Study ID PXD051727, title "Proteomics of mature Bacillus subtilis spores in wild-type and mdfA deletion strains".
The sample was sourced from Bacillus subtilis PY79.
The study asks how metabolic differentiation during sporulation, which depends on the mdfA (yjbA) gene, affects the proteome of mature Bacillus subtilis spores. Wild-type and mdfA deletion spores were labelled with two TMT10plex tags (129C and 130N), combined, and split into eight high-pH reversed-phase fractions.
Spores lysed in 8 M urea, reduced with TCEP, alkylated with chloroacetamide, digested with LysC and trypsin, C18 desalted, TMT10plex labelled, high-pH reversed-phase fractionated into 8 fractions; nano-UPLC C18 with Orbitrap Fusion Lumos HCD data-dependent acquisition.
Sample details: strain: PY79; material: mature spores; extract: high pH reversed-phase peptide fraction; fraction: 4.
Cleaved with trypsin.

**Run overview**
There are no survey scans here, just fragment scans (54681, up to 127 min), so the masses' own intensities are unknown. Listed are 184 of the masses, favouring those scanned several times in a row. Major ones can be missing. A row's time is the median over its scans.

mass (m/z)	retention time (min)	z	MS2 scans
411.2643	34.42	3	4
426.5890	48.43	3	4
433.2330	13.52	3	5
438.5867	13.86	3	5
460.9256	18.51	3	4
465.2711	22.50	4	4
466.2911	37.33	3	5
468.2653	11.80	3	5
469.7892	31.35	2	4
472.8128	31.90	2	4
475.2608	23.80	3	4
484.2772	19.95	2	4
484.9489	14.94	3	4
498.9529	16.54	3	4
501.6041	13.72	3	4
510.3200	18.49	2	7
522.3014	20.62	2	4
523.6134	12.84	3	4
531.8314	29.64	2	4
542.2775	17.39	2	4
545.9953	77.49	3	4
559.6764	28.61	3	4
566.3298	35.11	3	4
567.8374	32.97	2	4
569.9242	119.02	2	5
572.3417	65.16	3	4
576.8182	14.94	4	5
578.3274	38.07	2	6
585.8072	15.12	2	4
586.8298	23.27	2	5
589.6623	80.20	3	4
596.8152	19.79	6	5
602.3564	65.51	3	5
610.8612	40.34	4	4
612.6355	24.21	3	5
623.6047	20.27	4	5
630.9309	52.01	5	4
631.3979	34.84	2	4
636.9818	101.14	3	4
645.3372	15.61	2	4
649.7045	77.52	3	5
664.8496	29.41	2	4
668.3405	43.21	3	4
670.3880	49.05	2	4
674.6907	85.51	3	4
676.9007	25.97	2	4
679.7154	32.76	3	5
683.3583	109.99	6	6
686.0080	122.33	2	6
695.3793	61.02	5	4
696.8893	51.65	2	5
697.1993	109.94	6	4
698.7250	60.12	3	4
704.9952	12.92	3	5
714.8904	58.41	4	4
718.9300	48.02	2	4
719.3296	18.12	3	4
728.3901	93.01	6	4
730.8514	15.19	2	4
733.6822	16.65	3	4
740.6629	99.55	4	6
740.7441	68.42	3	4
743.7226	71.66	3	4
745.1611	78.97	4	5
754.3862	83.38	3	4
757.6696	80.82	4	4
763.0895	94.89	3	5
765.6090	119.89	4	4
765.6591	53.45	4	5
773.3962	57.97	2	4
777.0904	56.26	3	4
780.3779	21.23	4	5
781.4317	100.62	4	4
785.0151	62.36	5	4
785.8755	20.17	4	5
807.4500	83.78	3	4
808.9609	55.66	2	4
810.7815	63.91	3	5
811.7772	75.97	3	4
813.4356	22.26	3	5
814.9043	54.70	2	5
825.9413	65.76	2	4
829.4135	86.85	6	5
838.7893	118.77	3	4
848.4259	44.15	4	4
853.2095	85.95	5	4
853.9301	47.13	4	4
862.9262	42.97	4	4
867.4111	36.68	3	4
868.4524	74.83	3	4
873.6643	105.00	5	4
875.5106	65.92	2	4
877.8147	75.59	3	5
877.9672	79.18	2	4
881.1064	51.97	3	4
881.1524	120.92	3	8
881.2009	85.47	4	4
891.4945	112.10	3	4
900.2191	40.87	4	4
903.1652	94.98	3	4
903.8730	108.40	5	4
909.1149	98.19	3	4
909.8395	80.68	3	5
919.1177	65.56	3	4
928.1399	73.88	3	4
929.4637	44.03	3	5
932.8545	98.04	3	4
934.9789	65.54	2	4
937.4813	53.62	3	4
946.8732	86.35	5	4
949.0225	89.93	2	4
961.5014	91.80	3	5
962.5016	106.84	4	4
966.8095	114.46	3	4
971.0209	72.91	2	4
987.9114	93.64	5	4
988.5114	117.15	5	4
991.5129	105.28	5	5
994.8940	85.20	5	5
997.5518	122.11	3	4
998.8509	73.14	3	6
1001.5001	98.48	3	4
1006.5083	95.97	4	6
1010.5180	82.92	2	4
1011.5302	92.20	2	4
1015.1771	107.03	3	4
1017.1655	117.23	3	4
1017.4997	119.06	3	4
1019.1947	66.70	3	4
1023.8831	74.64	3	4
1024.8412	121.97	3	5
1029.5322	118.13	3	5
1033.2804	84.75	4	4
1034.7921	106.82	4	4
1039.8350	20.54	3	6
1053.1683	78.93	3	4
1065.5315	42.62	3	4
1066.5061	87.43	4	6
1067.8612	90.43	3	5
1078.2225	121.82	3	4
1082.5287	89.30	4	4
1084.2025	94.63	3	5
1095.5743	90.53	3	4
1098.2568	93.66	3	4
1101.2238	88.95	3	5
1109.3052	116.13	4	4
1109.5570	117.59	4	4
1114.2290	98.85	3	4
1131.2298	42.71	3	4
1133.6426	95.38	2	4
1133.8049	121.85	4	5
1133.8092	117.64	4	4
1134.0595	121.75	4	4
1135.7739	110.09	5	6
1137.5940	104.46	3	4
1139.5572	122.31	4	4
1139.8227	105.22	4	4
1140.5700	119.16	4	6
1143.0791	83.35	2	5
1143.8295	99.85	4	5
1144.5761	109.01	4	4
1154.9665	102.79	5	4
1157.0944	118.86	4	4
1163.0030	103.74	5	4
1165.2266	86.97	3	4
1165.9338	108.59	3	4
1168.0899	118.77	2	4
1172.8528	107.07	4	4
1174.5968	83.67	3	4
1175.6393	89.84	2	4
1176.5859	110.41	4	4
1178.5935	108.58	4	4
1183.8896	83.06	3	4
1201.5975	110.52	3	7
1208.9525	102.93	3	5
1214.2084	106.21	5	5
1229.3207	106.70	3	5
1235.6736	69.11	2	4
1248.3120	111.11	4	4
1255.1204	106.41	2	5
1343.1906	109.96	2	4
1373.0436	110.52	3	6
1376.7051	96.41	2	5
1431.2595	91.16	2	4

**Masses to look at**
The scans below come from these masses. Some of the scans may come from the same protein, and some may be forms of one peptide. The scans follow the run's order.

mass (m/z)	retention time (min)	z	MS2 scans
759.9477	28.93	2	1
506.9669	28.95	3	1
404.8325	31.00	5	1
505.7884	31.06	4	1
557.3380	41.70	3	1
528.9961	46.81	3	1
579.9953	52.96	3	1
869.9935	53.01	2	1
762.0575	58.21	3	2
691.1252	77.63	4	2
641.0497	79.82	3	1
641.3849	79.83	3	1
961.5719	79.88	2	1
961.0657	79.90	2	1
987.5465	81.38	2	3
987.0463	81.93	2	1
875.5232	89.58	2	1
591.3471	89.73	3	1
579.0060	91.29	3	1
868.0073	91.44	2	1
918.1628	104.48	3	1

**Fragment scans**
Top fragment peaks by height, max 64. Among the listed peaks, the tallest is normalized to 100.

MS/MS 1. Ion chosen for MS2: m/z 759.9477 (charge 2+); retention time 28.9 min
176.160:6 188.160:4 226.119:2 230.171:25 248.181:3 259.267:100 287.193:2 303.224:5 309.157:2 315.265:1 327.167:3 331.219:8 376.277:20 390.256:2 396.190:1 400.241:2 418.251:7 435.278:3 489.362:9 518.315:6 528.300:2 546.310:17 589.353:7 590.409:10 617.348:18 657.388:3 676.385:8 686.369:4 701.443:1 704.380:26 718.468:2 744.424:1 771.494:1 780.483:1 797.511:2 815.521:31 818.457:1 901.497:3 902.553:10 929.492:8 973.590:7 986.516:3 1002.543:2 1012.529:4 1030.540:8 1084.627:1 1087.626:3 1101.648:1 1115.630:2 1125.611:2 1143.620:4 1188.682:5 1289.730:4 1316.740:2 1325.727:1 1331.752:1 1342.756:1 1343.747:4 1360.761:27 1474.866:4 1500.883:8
Ion assignments: 226.12 = int(PQ), 230.17 = whole tag, 303.22 = a1, 309.16 = int(PQT-18), 327.17 = int(PQT), 331.22 = b1, 376.28 = y1, 390.26 = a2, 400.24 = b2-18, 418.25 = b2, 489.36 = y2, 518.32 = a3, 528.30 = b3-18, 546.31 = b3, 589.35 = a4, 590.41 = y3, 617.35 = b4, 676.39 = a5, 686.37 = b5-18, 701.44 = y4-17, 704.38 = b5, 718.47 = y4, 797.51 = y5-18, 815.52 = y5, 901.50 = a7, 902.55 = y6, 929.49 = b7, 973.59 = y7, 1002.54 = a8, 1012.53 = b8-18, 1030.54 = b8, 1084.63 = y8-17, 1101.65 = y8, 1115.63 = a9, 1125.61 = b9-18, 1143.62 = b9, 1188.68 = y9
ID: (tmt)-TSQASPQTIK(tmt) (99%)
Protein: DegV domain-containing protein YitS (yitS, P70945)

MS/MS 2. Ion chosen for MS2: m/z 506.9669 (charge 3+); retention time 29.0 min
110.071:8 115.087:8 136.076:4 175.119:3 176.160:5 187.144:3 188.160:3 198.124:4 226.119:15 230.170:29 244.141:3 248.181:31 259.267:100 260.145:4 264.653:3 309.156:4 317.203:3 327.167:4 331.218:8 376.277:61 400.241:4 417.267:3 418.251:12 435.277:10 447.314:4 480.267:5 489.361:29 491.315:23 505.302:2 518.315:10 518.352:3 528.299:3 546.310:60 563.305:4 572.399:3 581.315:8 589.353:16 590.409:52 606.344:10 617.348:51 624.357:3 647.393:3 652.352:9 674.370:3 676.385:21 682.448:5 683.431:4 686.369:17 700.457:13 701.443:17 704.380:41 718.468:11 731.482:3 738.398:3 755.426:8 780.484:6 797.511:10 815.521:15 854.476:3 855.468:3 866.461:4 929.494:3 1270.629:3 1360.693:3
The same neutral mass as scan 1, at another charge and at about the same time. Shared peaks include scan 1's b4, b5, b7, y1, y2, y3, y4 and y5.
Ion assignments: 198.12 = int(PQ-28), 226.12 = int(PQ), 230.17 = whole tag, 309.16 = int(PQT-18), 327.17 = int(PQT), 331.22 = b1, 376.28 = y1, 400.24 = b2-18, 418.25 = b2, 489.36 = y2, 518.32 = a3, 528.30 = b3-18, 546.31 = b3, 572.40 = y3-18, 589.35 = a4, 590.41 = y3, 617.35 = b4, 676.39 = a5, 686.37 = b5-18, 700.46 = y4-18, 701.44 = y4-17, 704.38 = b5, 718.47 = y4, 797.51 = y5-18, 815.52 = y5, 929.49 = b7
ID: (tmt)-TSQASPQTIK(tmt) (99%)
Protein: DegV domain-containing protein YitS (yitS, P70945)

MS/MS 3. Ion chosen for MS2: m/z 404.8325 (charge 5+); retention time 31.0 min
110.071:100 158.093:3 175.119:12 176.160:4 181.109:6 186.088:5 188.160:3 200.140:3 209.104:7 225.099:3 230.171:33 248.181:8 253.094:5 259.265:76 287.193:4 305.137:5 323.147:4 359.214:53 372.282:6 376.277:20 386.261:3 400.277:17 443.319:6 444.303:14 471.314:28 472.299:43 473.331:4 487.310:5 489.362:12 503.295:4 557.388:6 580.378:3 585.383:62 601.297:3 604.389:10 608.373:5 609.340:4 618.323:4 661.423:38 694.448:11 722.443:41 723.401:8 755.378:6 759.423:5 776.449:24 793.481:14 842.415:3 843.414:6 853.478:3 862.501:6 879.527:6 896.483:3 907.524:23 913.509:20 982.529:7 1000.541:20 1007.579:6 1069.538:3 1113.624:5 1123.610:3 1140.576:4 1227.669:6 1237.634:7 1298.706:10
Ion assignments: 110.07 = Imm-H, 158.09 = y1-17, 175.12 = y1, 181.11 = int(HA-28), 186.09 = int(AN), 209.10 = int(HA), 225.10 = int(SH), 230.17 = whole tag, 253.09 = int(HD), 323.15 = int(HAN), 359.21 = b1, 444.30 = a2, 472.30 = b2, 487.31 = int(K(tmt)E), 557.39 = a3, 585.38 = b3, 661.42 = y3, 694.45 = a4, 722.44 = b4, 759.42 = y4-17, 776.45 = y4, 793.48 = b5, 879.53 = a6, 896.48 = y5-17, 907.52 = b6, 913.51 = y5, 982.53 = y6-18, 1000.54 = y6, 1113.62 = y7, 1227.67 = y8, 1298.71 = y9
ID: (tmt)-EILHANISHDK(tmt)ER (99%)
Protein: Transcription-repair-coupling factor (mfd, P37474)

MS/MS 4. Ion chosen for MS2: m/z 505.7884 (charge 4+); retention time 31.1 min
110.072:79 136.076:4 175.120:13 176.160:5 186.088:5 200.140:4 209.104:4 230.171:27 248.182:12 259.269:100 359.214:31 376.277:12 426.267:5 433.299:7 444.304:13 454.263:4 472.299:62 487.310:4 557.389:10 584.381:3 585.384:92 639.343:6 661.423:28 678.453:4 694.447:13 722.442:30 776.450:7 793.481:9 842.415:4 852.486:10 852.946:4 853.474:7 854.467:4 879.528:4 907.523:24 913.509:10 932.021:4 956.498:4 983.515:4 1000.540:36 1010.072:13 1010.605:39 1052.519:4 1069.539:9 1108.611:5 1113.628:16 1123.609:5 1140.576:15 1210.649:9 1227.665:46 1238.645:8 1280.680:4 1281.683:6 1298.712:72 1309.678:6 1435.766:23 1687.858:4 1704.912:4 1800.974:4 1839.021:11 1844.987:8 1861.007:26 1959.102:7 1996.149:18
Same neutral mass as scan 3, in a different charge state and at about the same time. The peaks in common include scan 3's y1, y3, y4, y5, y6, y7, y8 and y9.
Ion assignments: 110.07 = Imm-H, 175.12 = y1, 186.09 = int(AN), 209.10 = int(HA), 230.17 = whole tag, 359.21 = b1, 444.30 = a2, 454.26 = b6^2, 472.30 = b2, 487.31 = int(K(tmt)E), 557.39 = a3, 585.38 = b3, 661.42 = y3, 694.45 = a4, 722.44 = b4, 776.45 = y4, 793.48 = b5, 879.53 = a6, 907.52 = b6, 913.51 = y5, 983.52 = y6-17, 1000.54 = y6, 1113.63 = y7, 1210.65 = y8-17, 1227.67 = y8, 1281.68 = y9-17, 1298.71 = y9, 1435.77 = y10
ID: (tmt)-EILHANISHDK(tmt)ER (99%)
Protein: Transcription-repair-coupling factor (mfd, P37474)

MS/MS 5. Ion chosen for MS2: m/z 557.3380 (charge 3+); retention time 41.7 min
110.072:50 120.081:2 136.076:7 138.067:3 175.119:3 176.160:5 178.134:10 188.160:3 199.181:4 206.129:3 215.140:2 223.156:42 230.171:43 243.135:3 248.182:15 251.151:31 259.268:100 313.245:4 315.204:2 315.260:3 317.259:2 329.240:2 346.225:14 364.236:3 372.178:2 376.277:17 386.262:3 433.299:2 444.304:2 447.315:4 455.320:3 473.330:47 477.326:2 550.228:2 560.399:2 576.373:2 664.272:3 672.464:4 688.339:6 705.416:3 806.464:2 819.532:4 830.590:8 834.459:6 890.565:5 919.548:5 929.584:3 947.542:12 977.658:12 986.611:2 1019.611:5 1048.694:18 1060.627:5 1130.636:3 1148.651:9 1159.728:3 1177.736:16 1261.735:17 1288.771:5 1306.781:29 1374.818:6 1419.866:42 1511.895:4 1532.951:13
Ion assignments: 110.07 = Imm-H, 120.08 = Imm-F, 215.14 = int(IE-28), 223.16 = a2, 230.17 = whole tag, 243.14 = int(IE), 251.15 = b2, 346.23 = b3-18, 364.24 = b3, 372.18 = int(IEE), 376.28 = y1, 455.32 = y2-18, 473.33 = y2, 576.37 = int(AFK(tmt)), 705.42 = int(EAFK(tmt)), 830.59 = y3, 977.66 = y4, 1048.69 = y5, 1159.73 = y6-18, 1177.74 = y6, 1288.77 = y7-18, 1306.78 = y7, 1419.87 = y8, 1532.95 = y9
ID: HLIEEAFK(tmt)PK(tmt) (99%)
Protein: DegV domain-containing protein YitS (yitS, P70945)

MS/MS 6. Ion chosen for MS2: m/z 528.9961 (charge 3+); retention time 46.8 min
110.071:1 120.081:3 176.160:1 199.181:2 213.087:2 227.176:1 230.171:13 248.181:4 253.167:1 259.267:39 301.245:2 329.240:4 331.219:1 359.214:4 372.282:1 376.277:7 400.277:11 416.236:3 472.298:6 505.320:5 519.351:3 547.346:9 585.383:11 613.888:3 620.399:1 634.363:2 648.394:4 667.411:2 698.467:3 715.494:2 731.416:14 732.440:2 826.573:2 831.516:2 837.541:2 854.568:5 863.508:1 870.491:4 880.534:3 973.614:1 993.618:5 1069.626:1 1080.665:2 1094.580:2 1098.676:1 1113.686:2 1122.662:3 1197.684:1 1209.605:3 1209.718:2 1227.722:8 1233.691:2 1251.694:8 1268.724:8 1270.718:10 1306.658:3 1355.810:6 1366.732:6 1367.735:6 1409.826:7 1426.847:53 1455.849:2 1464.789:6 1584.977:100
Ion assignments: 230.17 = whole tag, 253.17 = y2^2, 331.22 = a1, 359.21 = b1, 376.28 = y1, 472.30 = b2, 505.32 = y2, 585.38 = b3, 613.89 = y8^2, 634.36 = y3, 698.47 = b4, 731.42 = y4, 826.57 = a5, 837.54 = b5-17, 854.57 = b5, 870.49 = y5-17, 1080.67 = b7, 1113.69 = y7, 1209.72 = b8, 1584.98 = precursor
ID: (tmt)-ELIIRPEEK(tmt) (99%)
Protein: Transcription-repair-coupling factor (mfd, P37474)

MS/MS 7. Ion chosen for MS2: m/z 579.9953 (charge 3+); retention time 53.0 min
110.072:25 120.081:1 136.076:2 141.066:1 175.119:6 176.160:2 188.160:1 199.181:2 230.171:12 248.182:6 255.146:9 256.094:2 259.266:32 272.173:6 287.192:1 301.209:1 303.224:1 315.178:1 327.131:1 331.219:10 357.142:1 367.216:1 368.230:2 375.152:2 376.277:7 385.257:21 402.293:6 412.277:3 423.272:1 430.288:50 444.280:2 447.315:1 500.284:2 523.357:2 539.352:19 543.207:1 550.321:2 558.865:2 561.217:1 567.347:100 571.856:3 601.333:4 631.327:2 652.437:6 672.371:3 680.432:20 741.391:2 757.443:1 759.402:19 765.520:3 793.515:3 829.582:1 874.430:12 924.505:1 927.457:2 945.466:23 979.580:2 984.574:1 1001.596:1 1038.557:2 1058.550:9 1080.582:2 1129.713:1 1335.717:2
Ion assignments: 110.07 = Imm-H, 175.12 = y1, 230.17 = whole tag, 255.15 = y2-17, 272.17 = y2, 303.22 = a1, 331.22 = b1, 368.23 = y3-17, 375.15 = int(DSAT), 385.26 = y3, 402.29 = a2, 412.28 = b2-18, 430.29 = b2, 500.28 = y4, 539.35 = a3, 567.35 = b3, 601.33 = y5, 652.44 = a4, 672.37 = y6, 680.43 = b4, 741.39 = y7-18, 759.40 = y7, 765.52 = a5, 793.52 = b5, 874.43 = y8, 927.46 = y9-18, 945.47 = y9, 979.58 = b7, 1058.55 = y10, 1335.72 = b11-18
ID: (tmt)-TVHLIADSATDLPR (99%)
Protein: DegV domain-containing protein YitS (yitS, P70945)

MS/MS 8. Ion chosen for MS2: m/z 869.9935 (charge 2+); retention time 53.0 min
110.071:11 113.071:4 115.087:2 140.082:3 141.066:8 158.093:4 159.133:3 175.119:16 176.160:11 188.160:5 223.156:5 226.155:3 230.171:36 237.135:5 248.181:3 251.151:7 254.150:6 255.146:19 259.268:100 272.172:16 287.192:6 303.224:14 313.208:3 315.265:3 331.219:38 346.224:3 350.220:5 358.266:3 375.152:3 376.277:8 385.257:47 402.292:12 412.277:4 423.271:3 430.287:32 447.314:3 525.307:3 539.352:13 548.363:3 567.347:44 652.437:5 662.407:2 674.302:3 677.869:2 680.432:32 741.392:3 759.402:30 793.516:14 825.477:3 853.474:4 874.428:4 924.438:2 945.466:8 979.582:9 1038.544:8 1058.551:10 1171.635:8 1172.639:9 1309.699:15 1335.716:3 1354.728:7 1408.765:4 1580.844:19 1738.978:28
Ion assignments: 110.07 = Imm-H, 158.09 = y1-17, 175.12 = y1, 223.16 = int(HL-28), 230.17 = whole tag, 237.14 = int(VH), 251.15 = int(HL), 255.15 = y2-17, 272.17 = y2, 303.22 = a1, 331.22 = b1, 350.22 = int(VHL), 375.15 = int(DSAT), 385.26 = y3, 402.29 = a2, 412.28 = b2-18, 430.29 = b2, 539.35 = a3, 567.35 = b3, 652.44 = a4, 680.43 = b4, 741.39 = y7-18, 759.40 = y7, 793.52 = b5, 874.43 = y8, 945.47 = y9, 979.58 = b7, 1058.55 = y10, 1171.64 = y11, 1172.64 = y11 iso1, 1335.72 = b11-18
ID: (tmt)-TVHLIADSATDLPR selected as M+1 (99%)
Protein: DegV domain-containing protein YitS (yitS, P70945)

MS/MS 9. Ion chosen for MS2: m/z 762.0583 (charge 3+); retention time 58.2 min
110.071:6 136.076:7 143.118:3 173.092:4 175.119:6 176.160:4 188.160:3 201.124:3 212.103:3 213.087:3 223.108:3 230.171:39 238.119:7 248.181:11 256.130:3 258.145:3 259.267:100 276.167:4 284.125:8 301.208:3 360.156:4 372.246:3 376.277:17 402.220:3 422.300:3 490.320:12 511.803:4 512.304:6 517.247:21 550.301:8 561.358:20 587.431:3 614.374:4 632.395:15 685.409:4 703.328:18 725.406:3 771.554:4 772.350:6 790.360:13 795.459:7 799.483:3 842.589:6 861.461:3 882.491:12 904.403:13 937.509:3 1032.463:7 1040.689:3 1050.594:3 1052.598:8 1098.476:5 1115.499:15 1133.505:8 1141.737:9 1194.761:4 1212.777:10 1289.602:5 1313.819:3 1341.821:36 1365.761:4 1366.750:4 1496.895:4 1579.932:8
Ion assignments: 136.08 = Imm-Y, 230.17 = whole tag, 258.15 = int(TVG), 376.28 = y1, 402.22 = b2, 490.32 = y2, 517.25 = b3, 561.36 = y3, 632.40 = y4, 703.33 = b4, 772.35 = b5-18, 790.36 = b5, 795.46 = y5, 882.49 = y6, 904.40 = b6, 1032.46 = b7, 1052.60 = y8, 1115.50 = b8-18, 1133.51 = b8, 1289.60 = b10
ID: (tmt)-GDDWSNQTVGISYAANK(tmt) (99%)
Protein: DegV domain-containing protein YitS (yitS, P70945)

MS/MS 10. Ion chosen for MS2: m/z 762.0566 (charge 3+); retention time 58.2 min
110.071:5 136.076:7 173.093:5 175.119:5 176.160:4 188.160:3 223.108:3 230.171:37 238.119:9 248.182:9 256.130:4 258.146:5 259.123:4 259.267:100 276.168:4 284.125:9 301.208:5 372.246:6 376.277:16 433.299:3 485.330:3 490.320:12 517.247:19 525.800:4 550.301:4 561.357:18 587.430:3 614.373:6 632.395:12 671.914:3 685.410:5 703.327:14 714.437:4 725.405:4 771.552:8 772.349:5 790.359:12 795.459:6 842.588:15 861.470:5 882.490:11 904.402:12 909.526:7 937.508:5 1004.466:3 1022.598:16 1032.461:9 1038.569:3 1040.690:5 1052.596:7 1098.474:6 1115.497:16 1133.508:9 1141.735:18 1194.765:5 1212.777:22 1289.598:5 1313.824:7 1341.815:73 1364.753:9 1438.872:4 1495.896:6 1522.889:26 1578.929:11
Same precursor as scan 9 and at about the same time. Recurring here: that scan's b10, y1, y2, y3, y4, y5, y6 and y8.
Ion assignments: 136.08 = Imm-Y, 230.17 = whole tag, 258.15 = int(TVG), 376.28 = y1, 490.32 = y2, 517.25 = b3, 561.36 = y3, 632.40 = y4, 703.33 = b4, 772.35 = b5-18, 790.36 = b5, 795.46 = y5, 882.49 = y6, 904.40 = b6, 1004.47 = a7, 1032.46 = b7, 1052.60 = y8, 1115.50 = b8-18, 1133.51 = b8, 1289.60 = b10
ID: (tmt)-GDDWSNQTVGISYAANK(tmt) (99%)
Protein: DegV domain-containing protein YitS (yitS, P70945)
Probably co-isolated: (tmt)-AAIEALGYEK(tmt) (2+), giving 372.25 = b2, 485.33 = b3, 614.37 = b4, 685.41 = b5, 725.41 = y4, 909.53 = y6, 1038.57 = y7

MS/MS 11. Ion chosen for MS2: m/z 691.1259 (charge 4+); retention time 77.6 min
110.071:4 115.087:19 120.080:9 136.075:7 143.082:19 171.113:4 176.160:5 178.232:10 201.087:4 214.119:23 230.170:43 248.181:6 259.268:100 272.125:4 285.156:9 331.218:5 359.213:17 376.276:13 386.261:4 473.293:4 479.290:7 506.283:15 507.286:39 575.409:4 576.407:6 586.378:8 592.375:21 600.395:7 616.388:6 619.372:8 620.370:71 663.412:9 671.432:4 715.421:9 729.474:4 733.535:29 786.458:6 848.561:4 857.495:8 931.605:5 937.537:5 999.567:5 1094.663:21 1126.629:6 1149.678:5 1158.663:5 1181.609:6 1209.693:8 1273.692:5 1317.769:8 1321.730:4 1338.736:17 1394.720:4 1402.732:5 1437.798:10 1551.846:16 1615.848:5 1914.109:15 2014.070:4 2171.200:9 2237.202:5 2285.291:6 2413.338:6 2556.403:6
Ion assignments: 136.08 = Imm-Y, 230.17 = whole tag, 376.28 = y1, 616.39 = b4, 729.47 = b5, 733.54 = y2
ID: (tmt)-LSSVLADYDIEAAM(ox)TDSK(tmt)K(tmt) selected as M+1 (40%)
Protein: Transcription-repair-coupling factor (mfd, P37474), if the peptide is right

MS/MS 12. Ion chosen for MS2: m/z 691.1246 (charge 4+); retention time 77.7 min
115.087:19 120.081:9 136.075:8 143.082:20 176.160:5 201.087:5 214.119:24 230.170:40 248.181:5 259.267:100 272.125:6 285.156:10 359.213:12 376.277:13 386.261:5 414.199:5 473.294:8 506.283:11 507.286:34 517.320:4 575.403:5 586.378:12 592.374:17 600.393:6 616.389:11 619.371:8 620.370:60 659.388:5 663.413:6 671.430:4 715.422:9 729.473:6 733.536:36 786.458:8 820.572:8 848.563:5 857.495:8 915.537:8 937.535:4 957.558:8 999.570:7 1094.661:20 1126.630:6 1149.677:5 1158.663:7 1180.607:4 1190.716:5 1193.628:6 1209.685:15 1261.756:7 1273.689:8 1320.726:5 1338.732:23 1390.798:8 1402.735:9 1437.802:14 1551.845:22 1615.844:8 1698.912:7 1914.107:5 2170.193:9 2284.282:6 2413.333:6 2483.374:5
Ion assignments: 136.08 = Imm-Y, 230.17 = whole tag, 376.28 = y1, 517.32 = b3, 616.39 = b4, 729.47 = b5, 733.54 = y2, 820.57 = y3, 915.54 = b7, 1190.72 = y7-64, 1193.63 = b9, 1261.76 = y8-64, 1390.80 = y9-64
ID: (tmt)-LSSVLADYDIEAAM(ox)TDSK(tmt)K(tmt) selected as M+1 (85%)
Protein: Transcription-repair-coupling factor (mfd, P37474)

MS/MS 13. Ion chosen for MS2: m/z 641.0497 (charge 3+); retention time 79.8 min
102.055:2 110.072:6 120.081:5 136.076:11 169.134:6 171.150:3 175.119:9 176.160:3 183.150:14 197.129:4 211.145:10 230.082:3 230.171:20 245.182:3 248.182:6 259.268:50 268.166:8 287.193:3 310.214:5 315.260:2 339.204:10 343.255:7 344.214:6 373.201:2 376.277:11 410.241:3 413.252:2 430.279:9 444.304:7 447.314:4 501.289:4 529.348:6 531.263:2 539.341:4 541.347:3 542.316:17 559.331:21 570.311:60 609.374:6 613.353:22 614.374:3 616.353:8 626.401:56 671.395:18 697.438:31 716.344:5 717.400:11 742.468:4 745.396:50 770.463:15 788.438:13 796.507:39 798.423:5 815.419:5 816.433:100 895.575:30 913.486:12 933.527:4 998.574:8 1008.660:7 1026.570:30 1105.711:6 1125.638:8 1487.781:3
Ion assignments: 102.06 = Imm-E, 169.13 = int(PV-28), 175.12 = y1, 183.15 = int(PI-28), 197.13 = int(PV), 211.15 = int(PI), 230.17 = whole tag, 268.17 = int(VAP), 310.21 = int(PIV), 315.26 = a1, 339.20 = int(APVA), 343.26 = b1, 413.25 = y4-17, 430.28 = y4, 444.30 = b2, 529.35 = y5, 559.33 = b3, 609.37 = y6-17, 616.35 = b4, 626.40 = y6, 697.44 = y7, 717.40 = a5, 745.40 = b5, 788.44 = a6, 796.51 = y8, 798.42 = b6-18, 816.43 = b6, 895.58 = y9, 913.49 = b7, 998.57 = a8, 1008.66 = y10, 1026.57 = b8, 1105.71 = y11, 1125.64 = b9
ID: (tmt)-LTN(deam)GEAPIVVAPVAAIR (99%)
Protein: Transcription-repair-coupling factor (mfd, P37474)

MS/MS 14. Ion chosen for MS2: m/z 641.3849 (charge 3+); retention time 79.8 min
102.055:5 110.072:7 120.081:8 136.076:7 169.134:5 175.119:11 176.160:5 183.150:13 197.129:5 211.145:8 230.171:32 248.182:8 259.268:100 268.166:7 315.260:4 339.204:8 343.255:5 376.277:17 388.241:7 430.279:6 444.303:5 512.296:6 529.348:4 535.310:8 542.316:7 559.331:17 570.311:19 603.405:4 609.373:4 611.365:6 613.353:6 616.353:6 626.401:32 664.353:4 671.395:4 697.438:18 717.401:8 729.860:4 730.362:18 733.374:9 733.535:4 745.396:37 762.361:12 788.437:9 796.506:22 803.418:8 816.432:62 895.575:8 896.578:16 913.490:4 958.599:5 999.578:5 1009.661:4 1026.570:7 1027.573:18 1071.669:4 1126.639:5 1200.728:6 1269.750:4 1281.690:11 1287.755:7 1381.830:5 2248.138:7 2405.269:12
Ion assignments: 102.06 = Imm-E, 175.12 = y1, 230.17 = whole tag, 268.17 = int(VAP), 315.26 = a1, 339.20 = int(APVA), 343.26 = b1, 430.28 = y4, 444.30 = b2, 529.35 = y5, 559.33 = b3, 609.37 = y6-17, 616.35 = b4, 626.40 = y6, 697.44 = y7, 717.40 = a5, 745.40 = b5, 788.44 = a6, 796.51 = y8, 816.43 = b6, 895.58 = y9, 896.58 = y9 iso1, 913.49 = b7, 1026.57 = b8, 1027.57 = b8 iso1
ID: (tmt)-LTN(deam)GEAPIVVAPVAAIR selected as M+1 (90%)
Protein: Transcription-repair-coupling factor (mfd, P37474)

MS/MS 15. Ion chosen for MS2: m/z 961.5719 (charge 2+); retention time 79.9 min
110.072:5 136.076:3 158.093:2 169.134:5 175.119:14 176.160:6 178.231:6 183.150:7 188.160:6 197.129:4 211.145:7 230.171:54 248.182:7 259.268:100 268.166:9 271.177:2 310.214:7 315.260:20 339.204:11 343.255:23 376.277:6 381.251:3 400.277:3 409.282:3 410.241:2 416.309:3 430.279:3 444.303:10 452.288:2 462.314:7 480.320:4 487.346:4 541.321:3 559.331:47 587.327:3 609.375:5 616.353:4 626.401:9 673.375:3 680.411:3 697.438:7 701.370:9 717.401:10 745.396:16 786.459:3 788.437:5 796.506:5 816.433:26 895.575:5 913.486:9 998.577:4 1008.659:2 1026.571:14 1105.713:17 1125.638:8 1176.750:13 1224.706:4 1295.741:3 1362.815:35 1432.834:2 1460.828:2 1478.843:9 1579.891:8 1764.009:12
Ion assignments: 158.09 = y1-17, 169.13 = int(PV-28), 175.12 = y1, 183.15 = int(PI-28), 197.13 = int(PV), 211.15 = int(PI), 230.17 = whole tag, 268.17 = int(VAP), 271.18 = y2-17, 310.21 = int(PIV), 315.26 = a1, 339.20 = int(APVA), 343.26 = b1, 381.25 = int(APIV), 409.28 = int(PIVV), 416.31 = a2, 430.28 = y4, 444.30 = b2, 452.29 = int(PVAAI), 480.32 = int(PIVVA), 541.32 = b3-18, 559.33 = b3, 609.38 = y6-17, 616.35 = b4, 626.40 = y6, 680.41 = y7-17, 697.44 = y7, 717.40 = a5, 745.40 = b5, 788.44 = a6, 796.51 = y8, 816.43 = b6, 895.58 = y9, 913.49 = b7, 998.58 = a8, 1008.66 = y10, 1026.57 = b8, 1105.71 = y11, 1125.64 = b9, 1176.75 = y12, 1224.71 = b10, 1295.74 = b11, 1362.82 = y14, 1460.83 = y15-17
ID: (tmt)-LTN(deam)GEAPIVVAPVAAIR selected as M+1 (90%)
Protein: Transcription-repair-coupling factor (mfd, P37474)

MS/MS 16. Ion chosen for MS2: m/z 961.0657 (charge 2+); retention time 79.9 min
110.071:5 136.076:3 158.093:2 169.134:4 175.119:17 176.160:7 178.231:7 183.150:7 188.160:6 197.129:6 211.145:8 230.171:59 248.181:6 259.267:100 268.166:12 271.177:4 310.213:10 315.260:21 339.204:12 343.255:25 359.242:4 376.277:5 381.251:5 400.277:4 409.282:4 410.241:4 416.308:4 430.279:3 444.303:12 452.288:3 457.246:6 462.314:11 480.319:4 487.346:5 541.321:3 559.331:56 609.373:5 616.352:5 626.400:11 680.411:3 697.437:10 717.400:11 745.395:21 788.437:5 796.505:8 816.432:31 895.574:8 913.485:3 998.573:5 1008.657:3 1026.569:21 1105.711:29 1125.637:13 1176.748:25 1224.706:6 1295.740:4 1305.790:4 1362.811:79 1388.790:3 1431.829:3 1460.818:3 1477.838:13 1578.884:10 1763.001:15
The same neutral mass as scan 13, in a different charge state and at about the same time. Shared peaks include that scan's y1, y4, y6, y7, y8, y9, y10 and y11.
Ion assignments: 158.09 = y1-17, 169.13 = int(PV-28), 175.12 = y1, 183.15 = int(PI-28), 197.13 = int(PV), 211.15 = int(PI), 230.17 = whole tag, 268.17 = int(VAP), 271.18 = y2-17, 310.21 = int(PIV), 315.26 = a1, 339.20 = int(APVA), 343.26 = b1, 359.24 = y3, 381.25 = int(APIV), 409.28 = int(PIVV), 416.31 = a2, 430.28 = y4, 444.30 = b2, 452.29 = int(PVAAI), 480.32 = int(PIVVA), 541.32 = b3-18, 559.33 = b3, 609.37 = y6-17, 616.35 = b4, 626.40 = y6, 680.41 = y7-17, 697.44 = y7, 717.40 = a5, 745.40 = b5, 788.44 = a6, 796.51 = y8, 816.43 = b6, 895.57 = y9, 913.49 = b7, 998.57 = a8, 1008.66 = y10, 1026.57 = b8, 1105.71 = y11, 1125.64 = b9, 1176.75 = y12, 1224.71 = b10, 1295.74 = b11, 1305.79 = y13, 1362.81 = y14, 1460.82 = y15-17, 1477.84 = y15, 1578.88 = y16
ID: (tmt)-LTN(deam)GEAPIVVAPVAAIR (99%)
Protein: Transcription-repair-coupling factor (mfd, P37474)

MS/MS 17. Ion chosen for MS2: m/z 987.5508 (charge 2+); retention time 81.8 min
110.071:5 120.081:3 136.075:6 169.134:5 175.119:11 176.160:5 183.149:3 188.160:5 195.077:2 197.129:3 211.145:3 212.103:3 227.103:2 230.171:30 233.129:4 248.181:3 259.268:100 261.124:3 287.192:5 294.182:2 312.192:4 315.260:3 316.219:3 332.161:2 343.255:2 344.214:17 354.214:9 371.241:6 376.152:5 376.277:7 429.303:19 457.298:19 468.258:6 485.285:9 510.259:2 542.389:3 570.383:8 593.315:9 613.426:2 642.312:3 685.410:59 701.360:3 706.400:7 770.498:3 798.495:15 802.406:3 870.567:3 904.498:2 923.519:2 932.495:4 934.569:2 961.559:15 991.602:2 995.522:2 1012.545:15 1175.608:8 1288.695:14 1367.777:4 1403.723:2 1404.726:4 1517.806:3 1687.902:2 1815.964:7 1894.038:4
Ion assignments: 136.08 = Imm-Y, 169.13 = int(PV-28), 175.12 = y1, 183.15 = int(PL-28), 197.13 = int(PV), 211.15 = int(PL), 212.10 = int(NP), 230.17 = whole tag, 233.13 = int(YP-28), 261.12 = int(YP), 287.19 = b1, 294.18 = int(PLT-18), 312.19 = int(PLT), 316.22 = a2, 344.21 = b2, 354.21 = y3-17, 371.24 = y3, 429.30 = a3, 457.30 = b3, 468.26 = y4-17, 485.29 = y4, 542.39 = a4, 570.38 = b4, 642.31 = int(PLTSEN), 685.41 = b5, 701.36 = y6, 770.50 = a6, 798.50 = b6, 802.41 = y7, 961.56 = b7, 995.52 = y9-17, 1012.55 = y9, 1175.61 = y10, 1288.70 = y11, 1403.72 = y12, 1404.73 = y12 iso1
ID: (tmt)-GGIIDIYPLTSENPVR selected as M+1 (99%)
Protein: Transcription-repair-coupling factor (mfd, P37474)

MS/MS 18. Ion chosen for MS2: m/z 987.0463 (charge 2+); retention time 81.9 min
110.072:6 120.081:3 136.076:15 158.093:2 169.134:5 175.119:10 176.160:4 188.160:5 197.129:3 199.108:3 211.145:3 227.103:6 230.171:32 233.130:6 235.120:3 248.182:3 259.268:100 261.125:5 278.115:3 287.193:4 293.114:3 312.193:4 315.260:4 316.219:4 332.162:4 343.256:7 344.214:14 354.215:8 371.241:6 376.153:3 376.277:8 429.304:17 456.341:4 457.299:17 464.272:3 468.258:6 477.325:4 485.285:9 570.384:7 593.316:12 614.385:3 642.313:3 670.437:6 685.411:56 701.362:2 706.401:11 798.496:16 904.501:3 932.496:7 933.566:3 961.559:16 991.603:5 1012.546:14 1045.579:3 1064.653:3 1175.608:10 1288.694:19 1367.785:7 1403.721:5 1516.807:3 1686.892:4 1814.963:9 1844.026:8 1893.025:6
Ion assignments: 136.08 = Imm-Y, 158.09 = y1-17, 169.13 = int(PV-28), 175.12 = y1, 197.13 = int(PV), 211.15 = int(PL), 230.17 = whole tag, 233.13 = int(YP-28), 261.13 = int(YP), 287.19 = b1, 312.19 = int(PLT), 316.22 = a2, 344.21 = b2, 354.22 = y3-17, 371.24 = y3, 429.30 = a3, 457.30 = b3, 468.26 = y4-17, 485.29 = y4, 570.38 = b4, 642.31 = int(PLTSEN), 685.41 = b5, 701.36 = y6, 798.50 = b6, 933.57 = a7, 961.56 = b7, 1012.55 = y9, 1175.61 = y10, 1288.69 = y11, 1403.72 = y12, 1516.81 = y13
ID: (tmt)-GGIIDIYPLTSENPVR (99%)
Protein: Transcription-repair-coupling factor (mfd, P37474)

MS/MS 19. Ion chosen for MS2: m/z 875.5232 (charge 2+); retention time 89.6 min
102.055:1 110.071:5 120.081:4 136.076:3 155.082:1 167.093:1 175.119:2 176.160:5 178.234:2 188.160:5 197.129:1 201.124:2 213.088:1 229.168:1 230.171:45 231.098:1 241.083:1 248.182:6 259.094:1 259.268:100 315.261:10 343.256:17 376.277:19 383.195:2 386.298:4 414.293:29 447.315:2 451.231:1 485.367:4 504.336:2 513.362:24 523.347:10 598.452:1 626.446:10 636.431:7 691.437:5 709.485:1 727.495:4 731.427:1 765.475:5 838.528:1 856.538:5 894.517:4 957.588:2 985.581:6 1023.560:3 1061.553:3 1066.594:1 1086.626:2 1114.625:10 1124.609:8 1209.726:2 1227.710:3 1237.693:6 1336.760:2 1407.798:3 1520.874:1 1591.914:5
Ion assignments: 102.06 = Imm-E, 120.08 = Imm-F, 213.09 = int(TE-18), 230.17 = whole tag, 231.10 = int(TE), 241.08 = int(EE-18), 259.09 = int(EE), 315.26 = a1, 343.26 = b1, 376.28 = y1, 386.30 = a2, 414.29 = b2, 485.37 = a3, 513.36 = b3, 523.35 = y2, 598.45 = a4, 626.45 = b4, 636.43 = y3, 709.49 = b5-18, 727.50 = b5, 765.48 = y4, 838.53 = b6-18, 856.54 = b6, 894.52 = y5, 957.59 = a7, 985.58 = b7, 1023.56 = y6, 1086.63 = a8, 1114.63 = b8, 1124.61 = y7, 1227.71 = b9, 1237.69 = y8, 1336.76 = y9, 1407.80 = y10
ID: (tmt)-LAVITEEELFK(tmt) (99%)
Protein: Transcription-repair-coupling factor (mfd, P37474)

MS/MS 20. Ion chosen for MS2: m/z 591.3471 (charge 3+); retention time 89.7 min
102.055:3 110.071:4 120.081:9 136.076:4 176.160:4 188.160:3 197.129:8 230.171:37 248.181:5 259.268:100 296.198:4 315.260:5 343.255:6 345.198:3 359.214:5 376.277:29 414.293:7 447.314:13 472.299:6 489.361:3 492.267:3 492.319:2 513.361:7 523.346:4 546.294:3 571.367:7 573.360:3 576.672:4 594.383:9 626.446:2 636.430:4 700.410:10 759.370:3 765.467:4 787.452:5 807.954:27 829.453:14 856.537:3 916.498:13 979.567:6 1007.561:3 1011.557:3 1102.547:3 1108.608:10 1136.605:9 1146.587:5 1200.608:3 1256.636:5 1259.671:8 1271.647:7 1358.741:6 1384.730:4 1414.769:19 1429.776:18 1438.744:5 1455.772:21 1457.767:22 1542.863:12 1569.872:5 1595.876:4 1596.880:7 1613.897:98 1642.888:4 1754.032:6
Relative to scan 19, this peptide measures about 21.99 Da heavier. The peaks in common include that scan's b2, b3, b4, b6, y1, y2, y3 and y4. Moved by the same mass: that scan's b7 to 1007.56, b8 to 1136.61, y5 to 916.50, y7 to 1146.59, y8 to 1259.67.
Ion assignments: 102.06 = Imm-E, 120.08 = Imm-F, 230.17 = whole tag, 315.26 = a1, 343.26 = b1, 376.28 = y1, 414.29 = b2, 513.36 = b3, 523.35 = y2, 626.45 = b4, 636.43 = y3, 765.47 = y4, 856.54 = b6, 916.50 = y5, 979.57 = a7, 1007.56 = b7, 1108.61 = a8, 1136.61 = b8, 1146.59 = y7, 1259.67 = y8, 1358.74 = y9, 1429.78 = y10
ID: (tmt)-LAVITEEELFK(tmt) + a sodium ion in place of a proton (+21.982 Da) (site open) (90%)
Protein: Transcription-repair-coupling factor (mfd, P37474)

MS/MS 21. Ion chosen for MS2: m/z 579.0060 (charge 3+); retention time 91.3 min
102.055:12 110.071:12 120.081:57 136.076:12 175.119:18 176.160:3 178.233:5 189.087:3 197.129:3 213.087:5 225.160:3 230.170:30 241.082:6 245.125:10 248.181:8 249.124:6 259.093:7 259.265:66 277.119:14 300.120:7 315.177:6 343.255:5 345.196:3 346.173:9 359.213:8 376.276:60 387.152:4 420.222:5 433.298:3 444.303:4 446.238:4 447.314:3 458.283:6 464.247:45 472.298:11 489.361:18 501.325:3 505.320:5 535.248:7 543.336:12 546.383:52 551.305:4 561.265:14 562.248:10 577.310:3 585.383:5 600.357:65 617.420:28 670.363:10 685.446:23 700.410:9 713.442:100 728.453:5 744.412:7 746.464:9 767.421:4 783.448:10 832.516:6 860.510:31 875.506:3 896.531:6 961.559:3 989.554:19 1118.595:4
Ion assignments: 102.06 = Imm-E, 120.08 = Imm-F, 230.17 = whole tag, 241.08 = int(EE-18), 249.12 = int(FE-28), 259.09 = int(EE), 277.12 = int(FE), 359.21 = b1, 376.28 = y1, 387.15 = int(EEAG), 444.30 = a2, 472.30 = b2, 489.36 = y2, 543.34 = b3, 546.38 = y3, 600.36 = b4, 617.42 = y4, 685.45 = a5, 713.44 = b5, 728.45 = y5-18, 746.46 = y5, 832.52 = a6, 860.51 = b6, 875.51 = y6, 961.56 = a7, 989.55 = b7, 1118.60 = b8
ID: (tmt)-ELAGLFEEAGLK(tmt) (99%)
Protein: Demethylmenaquinone methyltransferase (menG, P31113)

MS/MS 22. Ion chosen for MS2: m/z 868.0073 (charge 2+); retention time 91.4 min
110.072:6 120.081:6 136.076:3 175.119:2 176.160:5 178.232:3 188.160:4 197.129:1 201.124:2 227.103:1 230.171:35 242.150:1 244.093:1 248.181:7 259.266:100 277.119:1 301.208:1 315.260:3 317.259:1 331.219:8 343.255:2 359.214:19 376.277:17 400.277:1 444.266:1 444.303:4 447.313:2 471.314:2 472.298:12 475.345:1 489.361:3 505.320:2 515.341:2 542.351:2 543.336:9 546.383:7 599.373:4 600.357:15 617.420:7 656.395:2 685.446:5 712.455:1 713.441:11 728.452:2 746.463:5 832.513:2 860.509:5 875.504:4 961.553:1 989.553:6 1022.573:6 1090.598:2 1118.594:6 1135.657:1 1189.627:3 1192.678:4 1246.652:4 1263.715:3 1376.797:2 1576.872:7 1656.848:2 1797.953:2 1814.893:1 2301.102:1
Same neutral mass as scan 21, in a different charge state and at about the same time. Recurring here: that scan's b7, b8, y1, y2, y3, y4, y5 and y6.
Ion assignments: 120.08 = Imm-F, 230.17 = whole tag, 242.15 = int(LAG), 277.12 = int(FE), 331.22 = a1, 359.21 = b1, 376.28 = y1, 444.30 = a2, 472.30 = b2, 489.36 = y2, 515.34 = a3, 543.34 = b3, 546.38 = y3, 600.36 = b4, 617.42 = y4, 685.45 = a5, 713.44 = b5, 728.45 = y5-18, 746.46 = y5, 832.51 = a6, 860.51 = b6, 875.50 = y6, 961.55 = a7, 989.55 = b7, 1022.57 = y7, 1090.60 = a8, 1118.59 = b8, 1135.66 = y8, 1189.63 = b9, 1192.68 = y9, 1246.65 = b10, 1263.72 = y10, 1376.80 = y11
ID: (tmt)-ELAGLFEEAGLK(tmt) (99%)
Protein: Demethylmenaquinone methyltransferase (menG, P31113)

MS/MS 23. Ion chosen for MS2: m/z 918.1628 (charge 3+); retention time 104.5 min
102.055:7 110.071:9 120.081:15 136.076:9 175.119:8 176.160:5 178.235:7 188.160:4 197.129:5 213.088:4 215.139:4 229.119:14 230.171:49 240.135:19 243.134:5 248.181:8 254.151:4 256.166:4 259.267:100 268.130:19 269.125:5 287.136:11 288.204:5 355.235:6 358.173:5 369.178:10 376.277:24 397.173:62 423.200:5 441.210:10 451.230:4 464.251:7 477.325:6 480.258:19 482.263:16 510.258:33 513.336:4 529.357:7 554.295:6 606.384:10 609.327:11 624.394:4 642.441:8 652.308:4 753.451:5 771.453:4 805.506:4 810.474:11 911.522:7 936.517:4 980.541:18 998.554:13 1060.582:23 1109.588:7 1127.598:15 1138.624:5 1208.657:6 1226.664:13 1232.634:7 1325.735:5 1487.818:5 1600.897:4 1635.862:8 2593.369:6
Ion assignments: 102.06 = Imm-E, 136.08 = Imm-Y, 175.12 = y1, 230.17 = whole tag, 288.20 = y2, 441.21 = y3, 529.36 = b3, 642.44 = b4, 805.51 = b5
ID: (tmt)-SVLLYPVNELISSEIAVASPELR, carrying an aluminium ion in place of three protons (+23.958 Da) at an undetermined site (30%)
Protein: Transcription-repair-coupling factor (mfd, P37474), if the peptide is right

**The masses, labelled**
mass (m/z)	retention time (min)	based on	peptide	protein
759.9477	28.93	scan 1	(tmt)-TSQASPQTIK(tmt)	yitS
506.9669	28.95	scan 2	(tmt)-TSQASPQTIK(tmt)	yitS
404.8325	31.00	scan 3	(tmt)-EILHANISHDK(tmt)ER	mfd
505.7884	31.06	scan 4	(tmt)-EILHANISHDK(tmt)ER	mfd
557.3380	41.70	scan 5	HLIEEAFK(tmt)PK(tmt)	yitS
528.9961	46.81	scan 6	(tmt)-ELIIRPEEK(tmt)	mfd
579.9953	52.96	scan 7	(tmt)-TVHLIADSATDLPR	yitS
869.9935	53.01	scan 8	(tmt)-TVHLIADSATDLPR selected as M+1	yitS
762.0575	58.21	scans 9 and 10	(tmt)-GDDWSNQTVGISYAANK(tmt)	yitS
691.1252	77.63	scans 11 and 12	(tmt)-LSSVLADYDIEAAM(ox)TDSK(tmt)K(tmt) selected as M+1	mfd
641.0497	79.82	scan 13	(tmt)-LTN(deam)GEAPIVVAPVAAIR	mfd
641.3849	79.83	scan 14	(tmt)-LTN(deam)GEAPIVVAPVAAIR selected as M+1	mfd
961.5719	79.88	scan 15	(tmt)-LTN(deam)GEAPIVVAPVAAIR selected as M+1	mfd
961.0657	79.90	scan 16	(tmt)-LTN(deam)GEAPIVVAPVAAIR	mfd
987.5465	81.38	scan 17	(tmt)-GGIIDIYPLTSENPVR selected as M+1	mfd
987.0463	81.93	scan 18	(tmt)-GGIIDIYPLTSENPVR	mfd
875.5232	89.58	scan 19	(tmt)-LAVITEEELFK(tmt)	mfd
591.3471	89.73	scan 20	(tmt)-LAVITEEELFK(tmt) + a sodium ion in place of a proton (+21.982 Da) (site open)	mfd
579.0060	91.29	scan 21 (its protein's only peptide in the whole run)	(tmt)-ELAGLFEEAGLK(tmt)	menG (rests on one peptide)
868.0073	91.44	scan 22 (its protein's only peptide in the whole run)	(tmt)-ELAGLFEEAGLK(tmt)	menG (rests on one peptide)
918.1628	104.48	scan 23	(tmt)-SVLLYPVNELISSEIAVASPELR with an aluminium ion in place of three protons (+23.958 Da); the site is not settled (only a guess)	mfd, if the peptide is right

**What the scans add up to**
- Scans 1, 2, 5, 7, 8, 9 and 10: 4 peptides of DegV domain-containing protein YitS (yitS, P70945). These scans cover residues 2-15, 60-69, 223-239 and 247-256 of its 283 residues.
- Scans 3, 4, 6, 12, 13, 14, 15, 16, 17, 18, 19 and 20: 6 peptides of Transcription-repair-coupling factor (mfd, P37474). These scans cover residues 110-126, 178-193, 228-236, 261-273, 423-441 and 466-476 of its 1177 residues. Scans 11 and 23 may belong here too.